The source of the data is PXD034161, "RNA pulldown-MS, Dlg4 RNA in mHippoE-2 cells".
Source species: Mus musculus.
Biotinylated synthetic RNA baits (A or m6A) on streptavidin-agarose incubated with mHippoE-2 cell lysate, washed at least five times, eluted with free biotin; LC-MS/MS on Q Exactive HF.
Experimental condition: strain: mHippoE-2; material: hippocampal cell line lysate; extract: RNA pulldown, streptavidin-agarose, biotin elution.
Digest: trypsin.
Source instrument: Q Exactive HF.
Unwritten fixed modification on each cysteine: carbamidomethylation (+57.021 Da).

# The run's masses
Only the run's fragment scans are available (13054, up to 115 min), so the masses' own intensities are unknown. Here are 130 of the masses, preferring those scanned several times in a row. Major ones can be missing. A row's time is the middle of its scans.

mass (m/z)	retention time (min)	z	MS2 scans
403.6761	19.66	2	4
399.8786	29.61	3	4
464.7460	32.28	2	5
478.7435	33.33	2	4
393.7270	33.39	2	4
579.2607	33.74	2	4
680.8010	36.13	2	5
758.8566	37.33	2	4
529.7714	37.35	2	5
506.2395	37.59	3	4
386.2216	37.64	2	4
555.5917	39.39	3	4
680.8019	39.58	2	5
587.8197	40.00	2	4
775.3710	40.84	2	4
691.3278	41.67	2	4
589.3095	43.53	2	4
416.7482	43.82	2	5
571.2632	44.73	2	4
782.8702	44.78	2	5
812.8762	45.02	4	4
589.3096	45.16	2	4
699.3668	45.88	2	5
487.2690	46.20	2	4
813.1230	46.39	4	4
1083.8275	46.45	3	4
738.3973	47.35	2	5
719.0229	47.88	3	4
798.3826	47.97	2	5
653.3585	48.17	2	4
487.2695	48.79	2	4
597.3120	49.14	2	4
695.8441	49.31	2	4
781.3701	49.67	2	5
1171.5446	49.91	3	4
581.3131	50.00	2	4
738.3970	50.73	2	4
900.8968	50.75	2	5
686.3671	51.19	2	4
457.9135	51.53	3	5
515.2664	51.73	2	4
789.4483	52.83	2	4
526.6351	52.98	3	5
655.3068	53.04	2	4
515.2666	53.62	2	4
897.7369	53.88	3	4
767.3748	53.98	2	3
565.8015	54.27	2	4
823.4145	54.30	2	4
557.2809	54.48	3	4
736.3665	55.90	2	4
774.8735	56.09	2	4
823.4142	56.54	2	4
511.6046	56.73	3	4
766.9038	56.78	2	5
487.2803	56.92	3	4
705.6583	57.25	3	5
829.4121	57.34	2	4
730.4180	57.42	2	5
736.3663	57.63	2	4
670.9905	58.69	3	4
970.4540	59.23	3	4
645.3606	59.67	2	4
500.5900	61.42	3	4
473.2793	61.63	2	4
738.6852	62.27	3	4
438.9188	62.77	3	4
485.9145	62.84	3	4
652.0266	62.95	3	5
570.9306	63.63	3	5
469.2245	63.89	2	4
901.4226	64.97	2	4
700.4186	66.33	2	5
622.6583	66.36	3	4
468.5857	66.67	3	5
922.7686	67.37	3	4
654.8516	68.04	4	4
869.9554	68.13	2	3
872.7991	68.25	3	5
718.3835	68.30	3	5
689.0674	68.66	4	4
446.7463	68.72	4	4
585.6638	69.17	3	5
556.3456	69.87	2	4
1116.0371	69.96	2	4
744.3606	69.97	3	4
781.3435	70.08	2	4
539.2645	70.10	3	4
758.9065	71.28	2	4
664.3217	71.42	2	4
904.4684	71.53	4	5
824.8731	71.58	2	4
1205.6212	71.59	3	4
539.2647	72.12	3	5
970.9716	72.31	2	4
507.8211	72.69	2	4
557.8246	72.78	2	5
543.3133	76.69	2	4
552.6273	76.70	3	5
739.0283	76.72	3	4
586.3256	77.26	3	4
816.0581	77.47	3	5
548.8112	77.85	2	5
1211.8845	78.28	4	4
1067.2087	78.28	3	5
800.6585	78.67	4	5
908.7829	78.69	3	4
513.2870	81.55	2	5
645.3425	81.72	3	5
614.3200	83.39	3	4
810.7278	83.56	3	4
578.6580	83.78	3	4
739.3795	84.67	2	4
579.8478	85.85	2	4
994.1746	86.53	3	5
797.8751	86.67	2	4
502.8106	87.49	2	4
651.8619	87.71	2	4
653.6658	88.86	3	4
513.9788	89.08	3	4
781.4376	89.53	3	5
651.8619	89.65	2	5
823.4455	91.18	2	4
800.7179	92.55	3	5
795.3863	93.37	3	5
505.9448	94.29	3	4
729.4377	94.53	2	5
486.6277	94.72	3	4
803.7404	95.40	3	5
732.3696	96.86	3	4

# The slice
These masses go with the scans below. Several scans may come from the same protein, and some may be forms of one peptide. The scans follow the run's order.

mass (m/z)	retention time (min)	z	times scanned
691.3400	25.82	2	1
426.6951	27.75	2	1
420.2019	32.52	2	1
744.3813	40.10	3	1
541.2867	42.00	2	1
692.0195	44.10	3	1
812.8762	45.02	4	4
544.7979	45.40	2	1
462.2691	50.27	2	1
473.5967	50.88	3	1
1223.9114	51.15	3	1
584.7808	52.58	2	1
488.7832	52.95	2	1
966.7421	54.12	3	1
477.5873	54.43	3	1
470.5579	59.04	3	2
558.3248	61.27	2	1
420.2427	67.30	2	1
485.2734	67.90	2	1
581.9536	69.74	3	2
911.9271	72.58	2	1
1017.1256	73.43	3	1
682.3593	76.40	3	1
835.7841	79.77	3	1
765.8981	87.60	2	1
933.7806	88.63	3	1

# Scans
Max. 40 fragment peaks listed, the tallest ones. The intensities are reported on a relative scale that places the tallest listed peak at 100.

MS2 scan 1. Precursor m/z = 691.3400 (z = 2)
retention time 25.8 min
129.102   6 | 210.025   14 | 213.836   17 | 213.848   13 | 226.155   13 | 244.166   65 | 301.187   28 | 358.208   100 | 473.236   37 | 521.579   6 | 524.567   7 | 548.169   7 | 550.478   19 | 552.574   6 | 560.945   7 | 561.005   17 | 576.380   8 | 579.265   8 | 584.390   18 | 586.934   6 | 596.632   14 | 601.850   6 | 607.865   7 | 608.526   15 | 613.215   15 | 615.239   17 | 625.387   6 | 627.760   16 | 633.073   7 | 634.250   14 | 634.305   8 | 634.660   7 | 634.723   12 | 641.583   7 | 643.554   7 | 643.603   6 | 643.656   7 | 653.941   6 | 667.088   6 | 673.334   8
Shortlist:
1. LFEFDTRDNPK (confidence 0.85)
Assigned peaks:
- 129.102: y1-H2O
- 226.155: y2-H2O
- 244.166: y2
- 358.208: y3
- 473.236: y4

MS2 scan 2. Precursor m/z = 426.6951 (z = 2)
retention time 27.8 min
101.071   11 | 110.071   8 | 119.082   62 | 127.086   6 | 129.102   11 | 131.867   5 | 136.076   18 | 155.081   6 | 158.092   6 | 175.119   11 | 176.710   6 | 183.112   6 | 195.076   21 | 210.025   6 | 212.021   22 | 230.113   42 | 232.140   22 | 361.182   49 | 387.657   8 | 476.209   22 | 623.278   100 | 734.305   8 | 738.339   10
Shortlist:
1. TQFDEGR (confidence 0.99)
Assigned peaks:
- 101.071: Q immonium
- 158.092: y1-NH3
- 175.119: y1
- 230.113: b2
- 232.140: y2
- 361.182: y3
- 476.209: y4
- 623.278: y5
- 734.305: y6-NH3

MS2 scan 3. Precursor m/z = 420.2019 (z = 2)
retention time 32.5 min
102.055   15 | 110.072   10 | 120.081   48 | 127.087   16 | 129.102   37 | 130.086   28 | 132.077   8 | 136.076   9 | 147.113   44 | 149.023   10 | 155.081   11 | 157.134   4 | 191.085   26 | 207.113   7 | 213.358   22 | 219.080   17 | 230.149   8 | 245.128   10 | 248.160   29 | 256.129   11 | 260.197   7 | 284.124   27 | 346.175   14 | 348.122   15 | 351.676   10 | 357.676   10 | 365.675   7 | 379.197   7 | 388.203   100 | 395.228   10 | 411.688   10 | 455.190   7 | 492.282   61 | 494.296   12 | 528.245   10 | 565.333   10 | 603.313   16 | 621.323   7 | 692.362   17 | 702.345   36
Shortlist:
1. M(+15.99)AEPFTK (confidence 0.99)
Assigned peaks:
- 102.055: E immonium
- 120.081: F immonium
- 129.102: y1-H2O
- 130.086: y1-NH3
- 147.113: y1
- 155.081: b2-CH4SO
- 191.085: a2
- 219.080: b2
- 230.149: y2-H2O
- 245.128: PF internal
- 248.160: y2
- 284.124: b3-CH4SO
- 346.175: PFT internal
- 348.122: b3
- 388.203: precursor-CH4SO(2+)
- 395.228: y3
- 411.688: precursor-NH3(2+)
- 492.282: y4
- 528.245: b5-CH4SO
- 603.313: y5-H2O
- 621.323: y5
- 692.362: y6

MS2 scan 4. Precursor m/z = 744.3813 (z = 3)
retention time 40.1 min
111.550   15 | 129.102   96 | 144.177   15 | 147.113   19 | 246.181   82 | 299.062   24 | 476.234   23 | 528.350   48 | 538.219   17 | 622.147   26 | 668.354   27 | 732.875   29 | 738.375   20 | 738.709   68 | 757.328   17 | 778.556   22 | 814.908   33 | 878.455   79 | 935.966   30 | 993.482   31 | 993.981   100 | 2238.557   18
Shortlist:
1. RSPSRPLPEVTDEYKN(+0.98)DVK (confidence 0.90)
Assigned peaks:
- 129.102: y1-H2O
- 147.113: y1
- 246.181: y2
- 476.234: y4
- 668.354: b12(2+)
- 732.875: b13(2+)
- 738.375: precursor-H2O(3+)
- 738.709: precursor-NH3(3+)
- 878.455: b15(2+)
- 935.966: b16(2+)
- 993.482: b17(2+)

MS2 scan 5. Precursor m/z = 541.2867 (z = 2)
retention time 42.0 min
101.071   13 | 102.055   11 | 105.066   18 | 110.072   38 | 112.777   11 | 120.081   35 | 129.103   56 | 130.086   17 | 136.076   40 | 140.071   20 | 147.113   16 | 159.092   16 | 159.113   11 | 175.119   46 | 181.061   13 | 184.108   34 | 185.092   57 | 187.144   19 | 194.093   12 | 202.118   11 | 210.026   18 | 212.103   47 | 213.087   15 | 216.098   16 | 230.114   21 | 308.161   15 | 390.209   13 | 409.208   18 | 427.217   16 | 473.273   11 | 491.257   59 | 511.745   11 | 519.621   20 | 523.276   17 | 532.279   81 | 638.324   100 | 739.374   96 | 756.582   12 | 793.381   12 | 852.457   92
Shortlist:
1. QTLTFTTNR (confidence 0.99)
Assigned peaks:
- 101.071: a1
- 120.081: F immonium
- 175.119: y1
- 202.118: a2
- 212.103: b2-H2O
- 213.087: b2-NH3
- 216.098: TN internal
- 230.114: b2
- 390.209: y3
- 427.217: b4-NH3
- 491.257: y4
- 532.279: precursor-H2O(2+)
- 638.324: y5
- 739.374: y6
- 852.457: y7

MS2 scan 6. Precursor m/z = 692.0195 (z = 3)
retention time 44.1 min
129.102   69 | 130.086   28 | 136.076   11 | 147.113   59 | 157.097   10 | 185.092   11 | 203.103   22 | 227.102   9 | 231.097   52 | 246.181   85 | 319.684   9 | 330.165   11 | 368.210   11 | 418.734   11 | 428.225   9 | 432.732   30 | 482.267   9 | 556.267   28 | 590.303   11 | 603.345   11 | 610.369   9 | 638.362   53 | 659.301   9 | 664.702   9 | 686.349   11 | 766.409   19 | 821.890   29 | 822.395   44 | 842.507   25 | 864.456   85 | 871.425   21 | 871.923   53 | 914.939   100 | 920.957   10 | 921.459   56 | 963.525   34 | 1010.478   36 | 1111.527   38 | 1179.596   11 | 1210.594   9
Against scan 4, this peptide measures about 157.09 Da lighter. The peaks in common include scan 4's y1 and y2. Shifted by that mass, divided by the ion's charge: that scan's b17(2+) to 914.939 (b16(2+) here).
Shortlist:
1. SPSRPLPEVTDEYKNDVK (confidence 0.99)
Assigned peaks:
- 129.102: y1-H2O
- 130.086: y1-NH3
- 136.076: Y immonium
- 147.113: y1
- 157.097: a2
- 185.092: b2
- 227.102: PE internal
- 246.181: y2
- 319.684: b6(2+)
- 330.165: EVT internal
- 368.210: b7(2+)
- 428.225: b4
- 432.732: b8(2+)
- 482.267: b9(2+)
- 556.267: y9(2+)
- 590.303: b11(2+)
- 603.345: y5
- 610.369: a6
- 638.362: b6
- 686.349: precursor-NH3(3+)
- 766.409: y6
- 864.456: b8
- 914.939: b16(2+)
- 963.525: b9
- 1010.478: y8
- 1111.527: y9
- 1179.596: b11
- 1210.594: y10

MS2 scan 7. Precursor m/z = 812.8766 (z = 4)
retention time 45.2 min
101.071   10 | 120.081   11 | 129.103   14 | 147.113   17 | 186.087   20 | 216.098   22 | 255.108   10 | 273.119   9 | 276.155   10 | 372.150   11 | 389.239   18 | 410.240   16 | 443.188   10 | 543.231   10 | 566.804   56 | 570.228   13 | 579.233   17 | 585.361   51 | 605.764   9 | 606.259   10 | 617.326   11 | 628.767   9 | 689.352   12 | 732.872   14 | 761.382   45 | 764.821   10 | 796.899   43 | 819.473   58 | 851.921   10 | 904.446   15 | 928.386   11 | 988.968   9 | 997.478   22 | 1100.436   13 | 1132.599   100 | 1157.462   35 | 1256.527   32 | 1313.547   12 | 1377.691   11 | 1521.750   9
Shortlist: unidentified

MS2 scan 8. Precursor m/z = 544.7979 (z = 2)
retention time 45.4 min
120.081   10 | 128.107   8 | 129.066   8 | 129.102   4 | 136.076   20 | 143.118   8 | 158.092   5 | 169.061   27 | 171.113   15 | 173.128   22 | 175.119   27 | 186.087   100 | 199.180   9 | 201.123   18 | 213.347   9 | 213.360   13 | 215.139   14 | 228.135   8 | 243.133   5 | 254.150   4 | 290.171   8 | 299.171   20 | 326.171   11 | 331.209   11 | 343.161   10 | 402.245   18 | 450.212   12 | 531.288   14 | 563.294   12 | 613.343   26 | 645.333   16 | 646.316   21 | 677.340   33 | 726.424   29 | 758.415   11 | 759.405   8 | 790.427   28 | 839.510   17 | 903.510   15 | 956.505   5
Shortlist:
1. GQILNIQM(+15.99)R (confidence 0.99)
Assigned peaks:
- 158.092: a2
- 169.061: b2-NH3
- 175.119: y1
- 186.087: b2
- 228.135: LN internal
- 299.171: b3
- 450.212: y3
- 563.294: y4
- 613.343: y5-CH4SO
- 677.340: y5
- 726.424: y6-CH4SO
- 790.427: y6
- 839.510: y7-CH4SO
- 903.510: y7

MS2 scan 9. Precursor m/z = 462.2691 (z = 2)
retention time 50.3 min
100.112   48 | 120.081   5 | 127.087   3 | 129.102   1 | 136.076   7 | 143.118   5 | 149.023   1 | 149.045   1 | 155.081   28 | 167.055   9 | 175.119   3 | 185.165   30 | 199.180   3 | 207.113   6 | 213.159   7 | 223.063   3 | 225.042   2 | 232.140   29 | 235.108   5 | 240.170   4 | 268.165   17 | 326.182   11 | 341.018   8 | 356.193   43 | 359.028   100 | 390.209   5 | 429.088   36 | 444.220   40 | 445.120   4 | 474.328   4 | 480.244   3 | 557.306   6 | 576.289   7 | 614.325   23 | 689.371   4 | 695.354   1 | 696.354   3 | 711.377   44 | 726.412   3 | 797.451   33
Shortlist:
1. VIPGLPDGR (confidence 0.99)
Assigned peaks:
- 175.119: y1
- 185.165: a2
- 213.159: b2
- 232.140: y2
- 268.165: IPG internal
- 356.193: y7(2+)
- 444.220: y4
- 480.244: PGLPD internal
- 557.306: y5
- 614.325: y6
- 711.377: y7

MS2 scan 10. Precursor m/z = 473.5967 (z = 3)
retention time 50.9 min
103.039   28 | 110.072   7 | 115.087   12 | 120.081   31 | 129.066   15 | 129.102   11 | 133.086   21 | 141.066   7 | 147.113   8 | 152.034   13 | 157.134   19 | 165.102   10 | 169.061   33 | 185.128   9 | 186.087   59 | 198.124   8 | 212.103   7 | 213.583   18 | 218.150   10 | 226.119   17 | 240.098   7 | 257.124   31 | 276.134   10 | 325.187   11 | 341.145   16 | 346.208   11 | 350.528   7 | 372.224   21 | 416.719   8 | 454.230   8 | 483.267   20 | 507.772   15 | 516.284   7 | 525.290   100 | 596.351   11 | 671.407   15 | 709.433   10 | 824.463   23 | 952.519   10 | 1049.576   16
Shortlist:
1. GQALPQDLLHQAK (confidence 0.99)
Assigned peaks:
- 110.072: H immonium
- 129.102: y1-H2O
- 147.113: y1
- 157.134: AL-CO internal
- 169.061: b2-NH3
- 185.128: AL internal
- 186.087: b2
- 198.124: PQ-CO internal
- 218.150: y2
- 226.119: PQ internal
- 240.098: b3-NH3
- 257.124: b3
- 341.145: PQD internal
- 346.208: y3
- 454.230: LPQD internal
- 483.267: y4
- 516.284: y9-H2O(2+)
- 525.290: y9(2+)
- 596.351: y5
- 709.433: y6
- 824.463: y7
- 952.519: y8
- 1049.576: y9

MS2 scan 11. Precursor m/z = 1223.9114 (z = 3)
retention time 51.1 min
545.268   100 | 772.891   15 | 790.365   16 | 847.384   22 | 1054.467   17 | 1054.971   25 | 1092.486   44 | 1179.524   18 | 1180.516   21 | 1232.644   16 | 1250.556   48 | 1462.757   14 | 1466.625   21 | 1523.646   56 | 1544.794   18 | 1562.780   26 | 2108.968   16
Shortlist:
1. LGVPHNQLGSQTGATTPSAESLGSEASGTSGSSAPGESR (confidence 0.90)
Assigned peaks:
- 545.268: y5
- 772.891: b16-H2O(2+)
- 790.365: y8
- 847.384: y9
- 1054.467: y23(2+)
- 1054.971: y23(2+) 13C
- 1092.486: y12
- 1179.524: y13
- 1232.644: b12
- 1250.556: y14
- 1466.625: y16
- 1523.646: y17
- 1544.794: b16-H2O
- 1562.780: b16

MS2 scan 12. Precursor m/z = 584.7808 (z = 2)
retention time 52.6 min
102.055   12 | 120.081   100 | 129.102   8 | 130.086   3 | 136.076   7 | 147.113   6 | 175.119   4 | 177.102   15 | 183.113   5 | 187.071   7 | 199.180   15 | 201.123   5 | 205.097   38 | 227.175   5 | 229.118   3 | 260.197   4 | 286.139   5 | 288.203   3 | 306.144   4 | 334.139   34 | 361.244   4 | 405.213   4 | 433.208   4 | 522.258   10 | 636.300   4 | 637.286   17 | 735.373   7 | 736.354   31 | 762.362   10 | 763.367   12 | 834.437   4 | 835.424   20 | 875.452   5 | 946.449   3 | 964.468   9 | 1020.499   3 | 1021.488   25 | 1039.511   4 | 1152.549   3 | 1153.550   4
Shortlist: not identified

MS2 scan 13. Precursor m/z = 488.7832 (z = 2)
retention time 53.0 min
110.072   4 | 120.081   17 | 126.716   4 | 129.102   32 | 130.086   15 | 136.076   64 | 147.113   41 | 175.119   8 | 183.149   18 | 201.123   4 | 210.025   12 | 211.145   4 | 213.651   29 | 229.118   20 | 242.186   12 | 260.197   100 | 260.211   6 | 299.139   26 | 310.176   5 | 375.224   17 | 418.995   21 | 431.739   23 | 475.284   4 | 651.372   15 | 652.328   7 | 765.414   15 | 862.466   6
Shortlist: not identified

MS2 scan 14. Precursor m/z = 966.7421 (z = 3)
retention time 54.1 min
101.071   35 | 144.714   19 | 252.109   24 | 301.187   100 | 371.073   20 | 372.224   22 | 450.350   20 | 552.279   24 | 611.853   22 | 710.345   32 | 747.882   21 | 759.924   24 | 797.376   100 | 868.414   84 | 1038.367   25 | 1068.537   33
Shortlist:
1. DSQDTSAEQSDHDDEVASLASASGGFGSK (confidence 0.60)
Assigned peaks:
- 101.071: Q immonium
- 552.279: y6
- 710.345: y8
- 797.376: y9
- 868.414: y10
- 1068.537: y12

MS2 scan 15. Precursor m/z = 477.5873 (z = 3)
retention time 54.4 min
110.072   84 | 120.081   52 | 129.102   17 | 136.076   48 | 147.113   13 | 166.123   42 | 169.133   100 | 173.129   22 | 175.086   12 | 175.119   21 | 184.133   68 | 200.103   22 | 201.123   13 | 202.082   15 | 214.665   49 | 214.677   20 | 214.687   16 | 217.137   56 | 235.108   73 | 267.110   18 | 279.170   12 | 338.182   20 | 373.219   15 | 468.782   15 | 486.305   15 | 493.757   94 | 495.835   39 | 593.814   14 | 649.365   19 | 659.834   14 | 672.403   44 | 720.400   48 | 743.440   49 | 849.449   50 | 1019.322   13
Shortlist:
1. LMSLHEAYITPR (confidence 0.99)
Assigned peaks:
- 110.072: H immonium
- 136.076: Y immonium
- 175.119: y1
- 217.137: a2
- 338.182: SLH internal
- 373.219: y3
- 486.305: y4
- 493.757: y8(2+)
- 593.814: y10(2+)
- 649.365: y5
- 720.400: y6
- 849.449: y7

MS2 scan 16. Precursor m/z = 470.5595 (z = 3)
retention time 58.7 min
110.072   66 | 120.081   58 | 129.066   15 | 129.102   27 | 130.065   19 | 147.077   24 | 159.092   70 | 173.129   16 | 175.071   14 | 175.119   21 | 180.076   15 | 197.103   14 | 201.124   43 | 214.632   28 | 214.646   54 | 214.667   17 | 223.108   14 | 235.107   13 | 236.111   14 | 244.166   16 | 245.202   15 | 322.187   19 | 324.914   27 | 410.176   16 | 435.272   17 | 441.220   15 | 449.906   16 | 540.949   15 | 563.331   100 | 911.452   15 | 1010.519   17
Shortlist:
1. SSTHM(+15.99)TWGALFR (confidence 0.90)
Assigned peaks:
- 110.072: H immonium
- 120.081: F immonium
- 129.066: GA internal
- 147.077: a2
- 159.092: W immonium
- 175.071: b2
- 175.119: y1
- 322.187: y2
- 435.272: y3
- 563.331: y5

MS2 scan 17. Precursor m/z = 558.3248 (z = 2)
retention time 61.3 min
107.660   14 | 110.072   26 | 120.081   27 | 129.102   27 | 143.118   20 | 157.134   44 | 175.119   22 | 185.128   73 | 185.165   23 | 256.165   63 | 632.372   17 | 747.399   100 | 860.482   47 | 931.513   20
Shortlist:
1. AAIIHQHLGR (confidence 0.85)
2. AIAIHQHLGR (confidence 0.05)
The peaks leave doubt about the order of one residue pair.
Assigned peaks (best match):
- 110.072: H immonium
- 157.134: AI-CO internal
- 175.119: y1
- 185.128: AI internal
- 256.165: b3
- 747.399: y6
- 860.482: y7

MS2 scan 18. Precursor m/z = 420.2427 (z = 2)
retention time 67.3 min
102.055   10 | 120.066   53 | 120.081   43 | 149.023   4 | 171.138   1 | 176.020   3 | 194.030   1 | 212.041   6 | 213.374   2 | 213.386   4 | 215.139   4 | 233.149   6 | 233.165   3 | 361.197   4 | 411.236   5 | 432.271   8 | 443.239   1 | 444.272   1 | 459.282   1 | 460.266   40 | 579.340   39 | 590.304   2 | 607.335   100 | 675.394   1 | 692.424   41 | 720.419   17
Shortlist: unassigned

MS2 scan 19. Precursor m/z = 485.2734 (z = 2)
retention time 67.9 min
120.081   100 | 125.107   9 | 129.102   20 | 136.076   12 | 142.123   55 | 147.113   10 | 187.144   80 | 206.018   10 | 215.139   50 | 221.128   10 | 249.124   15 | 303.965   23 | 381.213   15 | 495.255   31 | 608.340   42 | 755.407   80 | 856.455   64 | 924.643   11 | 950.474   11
Shortlist:
1. LTFLNSFK (confidence 0.99)
Assigned peaks:
- 120.081: F immonium
- 129.102: y1-H2O
- 147.113: y1
- 187.144: a2
- 215.139: b2
- 221.128: TF-CO internal
- 249.124: TF internal
- 381.213: y3
- 495.255: y4
- 608.340: y5
- 755.407: y6
- 856.455: y7

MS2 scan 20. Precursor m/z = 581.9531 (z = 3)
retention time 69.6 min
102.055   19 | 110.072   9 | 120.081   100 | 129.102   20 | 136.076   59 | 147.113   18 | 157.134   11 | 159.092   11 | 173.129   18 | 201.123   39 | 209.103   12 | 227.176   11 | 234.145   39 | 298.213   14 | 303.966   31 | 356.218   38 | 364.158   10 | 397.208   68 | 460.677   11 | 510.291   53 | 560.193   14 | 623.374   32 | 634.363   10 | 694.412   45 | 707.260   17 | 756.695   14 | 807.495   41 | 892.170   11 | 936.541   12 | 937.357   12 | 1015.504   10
Shortlist:
1. AHM(+15.99)GM(+15.99)FTELAILYSK (confidence 0.99)
Assigned peaks:
- 102.055: E immonium
- 110.072: H immonium
- 120.081: F immonium
- 129.102: y1-H2O
- 136.076: Y immonium
- 147.113: y1
- 209.103: b2
- 227.176: IL internal
- 234.145: y2
- 298.213: LAI internal
- 397.208: y3
- 510.291: y4
- 560.193: b5
- 623.374: y5
- 694.412: y6
- 707.260: b6
- 807.495: y7
- 936.541: y8
- 937.357: b8

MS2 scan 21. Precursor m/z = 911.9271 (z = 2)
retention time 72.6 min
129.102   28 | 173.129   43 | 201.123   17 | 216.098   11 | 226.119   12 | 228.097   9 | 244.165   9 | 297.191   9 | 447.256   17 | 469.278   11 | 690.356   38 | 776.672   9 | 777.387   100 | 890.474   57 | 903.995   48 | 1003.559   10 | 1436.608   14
Shortlist:
1. MEMEQVNALCEELVK (confidence 0.60)
Assigned peaks:
- 129.102: y1-H2O
- 777.387: y6
- 890.474: y7

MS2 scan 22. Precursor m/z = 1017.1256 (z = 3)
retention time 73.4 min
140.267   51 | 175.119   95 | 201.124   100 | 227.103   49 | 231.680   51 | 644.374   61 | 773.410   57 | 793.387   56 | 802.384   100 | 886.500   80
Shortlist:
1. SILCGEDEIAEDNPESQEM(+15.99)LEEQLVR (confidence 0.60)
Assigned peaks:
- 175.119: y1
- 201.124: b2
- 227.103: PE internal
- 644.374: y5
- 773.410: y6
- 793.387: y13-H2O(2+)
- 802.384: y13(2+)
- 886.500: y7

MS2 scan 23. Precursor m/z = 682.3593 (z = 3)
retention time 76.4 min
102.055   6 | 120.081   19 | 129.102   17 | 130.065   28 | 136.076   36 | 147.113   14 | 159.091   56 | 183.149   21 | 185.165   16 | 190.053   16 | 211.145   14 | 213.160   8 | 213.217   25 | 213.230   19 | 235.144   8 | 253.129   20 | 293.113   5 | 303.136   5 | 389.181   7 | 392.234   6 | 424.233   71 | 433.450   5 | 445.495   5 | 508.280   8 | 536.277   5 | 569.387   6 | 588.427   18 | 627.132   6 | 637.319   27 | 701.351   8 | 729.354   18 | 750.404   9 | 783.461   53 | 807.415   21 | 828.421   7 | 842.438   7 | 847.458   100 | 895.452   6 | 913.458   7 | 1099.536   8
Shortlist:
1. EQIKLDEGWVPLETM(+15.99)IK (confidence 0.90)
Assigned peaks:
- 102.055: a1
- 129.102: y1-H2O
- 147.113: y1
- 159.091: W immonium
- 183.149: PL-CO internal
- 211.145: PL internal
- 392.234: y7-CH4SO(2+)
- 424.233: y7(2+)
- 508.280: y4
- 637.319: y5
- 701.351: PLETM(+15.99)I internal
- 750.404: y6
- 783.461: y7-CH4SO
- 847.458: y7
- 895.452: b8-H2O
- 913.458: b8
- 1099.536: b9

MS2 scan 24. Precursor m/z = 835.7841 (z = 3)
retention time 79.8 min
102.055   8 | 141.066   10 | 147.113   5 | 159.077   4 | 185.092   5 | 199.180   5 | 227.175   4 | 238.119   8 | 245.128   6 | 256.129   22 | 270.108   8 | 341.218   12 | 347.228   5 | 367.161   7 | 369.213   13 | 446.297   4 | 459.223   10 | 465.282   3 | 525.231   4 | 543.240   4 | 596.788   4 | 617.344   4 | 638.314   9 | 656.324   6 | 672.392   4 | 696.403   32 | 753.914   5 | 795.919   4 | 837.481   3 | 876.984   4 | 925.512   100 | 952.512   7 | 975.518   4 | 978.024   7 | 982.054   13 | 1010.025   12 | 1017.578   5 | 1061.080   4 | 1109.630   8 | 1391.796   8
Shortlist:
1. GTEPSALPFVDPNARPLAPEVSIK (confidence 0.99)
Assigned peaks:
- 102.055: E immonium
- 141.066: b2-H2O
- 147.113: y1
- 159.077: b2
- 185.092: PS internal
- 238.119: PSA-H2O internal
- 245.128: PF internal
- 256.129: PSA internal
- 270.108: b3-H2O
- 347.228: y3
- 367.161: b4-H2O
- 369.213: PSAL internal
- 446.297: y4
- 459.223: PFVD internal
- 525.231: b6-H2O
- 543.240: b6
- 638.314: b7-H2O
- 656.324: b7
- 672.392: y6
- 696.403: y13(2+)
- 753.914: y14(2+)
- 876.984: y16(2+)
- 925.512: y17(2+)
- 982.054: y18(2+)
- 1017.578: y19(2+)
- 1061.080: y20(2+)
- 1391.796: y13

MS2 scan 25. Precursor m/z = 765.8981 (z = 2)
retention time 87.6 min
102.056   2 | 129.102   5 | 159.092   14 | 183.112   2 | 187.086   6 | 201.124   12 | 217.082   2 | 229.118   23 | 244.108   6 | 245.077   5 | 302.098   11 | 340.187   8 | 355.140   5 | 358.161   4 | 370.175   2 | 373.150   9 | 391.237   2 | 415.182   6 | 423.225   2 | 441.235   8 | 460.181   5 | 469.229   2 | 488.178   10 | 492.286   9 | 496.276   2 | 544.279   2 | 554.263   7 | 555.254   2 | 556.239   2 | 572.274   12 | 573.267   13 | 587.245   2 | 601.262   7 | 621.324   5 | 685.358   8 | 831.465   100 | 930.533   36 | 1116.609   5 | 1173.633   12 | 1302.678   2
Shortlist:
1. LDEGWVPLETMIK (confidence 0.99)
Assigned peaks:
- 102.056: E immonium
- 129.102: y1-H2O
- 159.092: W immonium
- 201.124: a2
- 217.082: DE-CO internal
- 229.118: b2
- 244.108: GW internal
- 245.077: DE internal
- 302.098: DEG internal
- 340.187: PLE internal
- 355.140: EGW-H2O internal
- 358.161: b3
- 373.150: EGW internal
- 391.237: y3
- 415.182: b4
- 441.235: PLET internal
- 488.178: DEGW internal
- 492.286: y4
- 572.274: PLETM internal
- 573.267: a5
- 601.262: b5
- 621.324: y5
- 685.358: PLETMI internal
- 831.465: y7
- 930.533: y8
- 1116.609: y9
- 1173.633: y10
- 1302.678: y11

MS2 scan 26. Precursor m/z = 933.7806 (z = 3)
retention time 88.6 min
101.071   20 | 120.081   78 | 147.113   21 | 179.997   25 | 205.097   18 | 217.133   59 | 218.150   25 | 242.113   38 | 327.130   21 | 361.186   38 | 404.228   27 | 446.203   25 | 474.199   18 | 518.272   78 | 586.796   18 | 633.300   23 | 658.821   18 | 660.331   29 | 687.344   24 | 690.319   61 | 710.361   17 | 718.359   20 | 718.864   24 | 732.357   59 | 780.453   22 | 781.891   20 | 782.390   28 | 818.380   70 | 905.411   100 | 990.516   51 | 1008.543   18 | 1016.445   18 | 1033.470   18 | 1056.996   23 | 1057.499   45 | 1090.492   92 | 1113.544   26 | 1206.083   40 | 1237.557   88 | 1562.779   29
Shortlist: unidentified

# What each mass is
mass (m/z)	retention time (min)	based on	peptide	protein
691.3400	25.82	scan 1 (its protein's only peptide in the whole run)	LFEFDTRDNPK	Wdr45 (rests on one peptide)
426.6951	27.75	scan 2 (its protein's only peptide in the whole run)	TQFDEGR	Ppfibp1 (rests on one peptide)
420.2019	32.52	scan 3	M(+15.99)AEPFTK	Xpo5
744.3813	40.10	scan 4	RSPSRPLPEVTDEYKN(+0.98)DVK	Ssb
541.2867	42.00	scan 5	QTLTFTTNR	Speg
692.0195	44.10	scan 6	SPSRPLPEVTDEYKNDVK	Ssb
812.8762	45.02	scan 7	unknown	-
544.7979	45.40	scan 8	GQILNIQM(+15.99)R	Ssb
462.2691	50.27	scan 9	VIPGLPDGR	Cad
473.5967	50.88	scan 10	GQALPQDLLHQAK	Cad
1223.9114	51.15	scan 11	LGVPHNQLGSQTGATTPSAESLGSEASGTSGSSAPGESR	Speg
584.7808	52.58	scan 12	unknown	-
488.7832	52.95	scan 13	unknown	-
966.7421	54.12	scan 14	DSQDTSAEQSDHDDEVASLASASGGFGSK (uncertain)	Edc4, if the peptide is right
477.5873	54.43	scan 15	LMSLHEAYITPR	Speg
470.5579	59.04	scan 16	SSTHM(+15.99)TWGALFR	Xpo5
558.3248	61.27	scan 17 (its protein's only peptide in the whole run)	AAIIHQHLGR	Brap (rests on one peptide)
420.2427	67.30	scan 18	unknown	-
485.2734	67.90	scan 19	LTFLNSFK	Atp6v0a2 (or a close relative)
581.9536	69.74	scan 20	AHM(+15.99)GM(+15.99)FTELAILYSK	Cltc
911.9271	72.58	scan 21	MEMEQVNALCEELVK (uncertain)	Xpo5, if the peptide is right
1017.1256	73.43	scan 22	SILCGEDEIAEDNPESQEM(+15.99)LEEQLVR (uncertain)	Xpo5, if the peptide is right
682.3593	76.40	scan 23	EQIKLDEGWVPLETM(+15.99)IK	Ssb
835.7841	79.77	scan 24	GTEPSALPFVDPNARPLAPEVSIK	Cad
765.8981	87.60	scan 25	LDEGWVPLETMIK	Ssb
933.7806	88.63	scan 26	unknown	-

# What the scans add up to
- Scans 3 and 16: 2 peptides of Exportin-5 (Xpo5, Q924C1). These scans cover residues 369-380 and 795-801 of its 1204 residues. Scans 21 and 22 may belong here too.
- Scans 4, 6, 8, 23 and 25: 5 peptides of Lupus La protein homolog (Ssb, P32067). These scans cover residues 38-54, 91-109 and 135-143 of its 415 residues.
- Scans 5, 11 and 15: 3 peptides of Striated muscle-specific serine/threonine-protein kinase (Speg, Q62407). These scans cover residues 2507-2545, 3017-3028 and 3224-3232 of its 3262 residues.
- Scans 9, 10 and 24: 3 peptides of Multifunctional protein CAD (Cad, B2RQC6). These scans cover residues 142-165, 855-867 and 1840-1848 of its 2225 residues.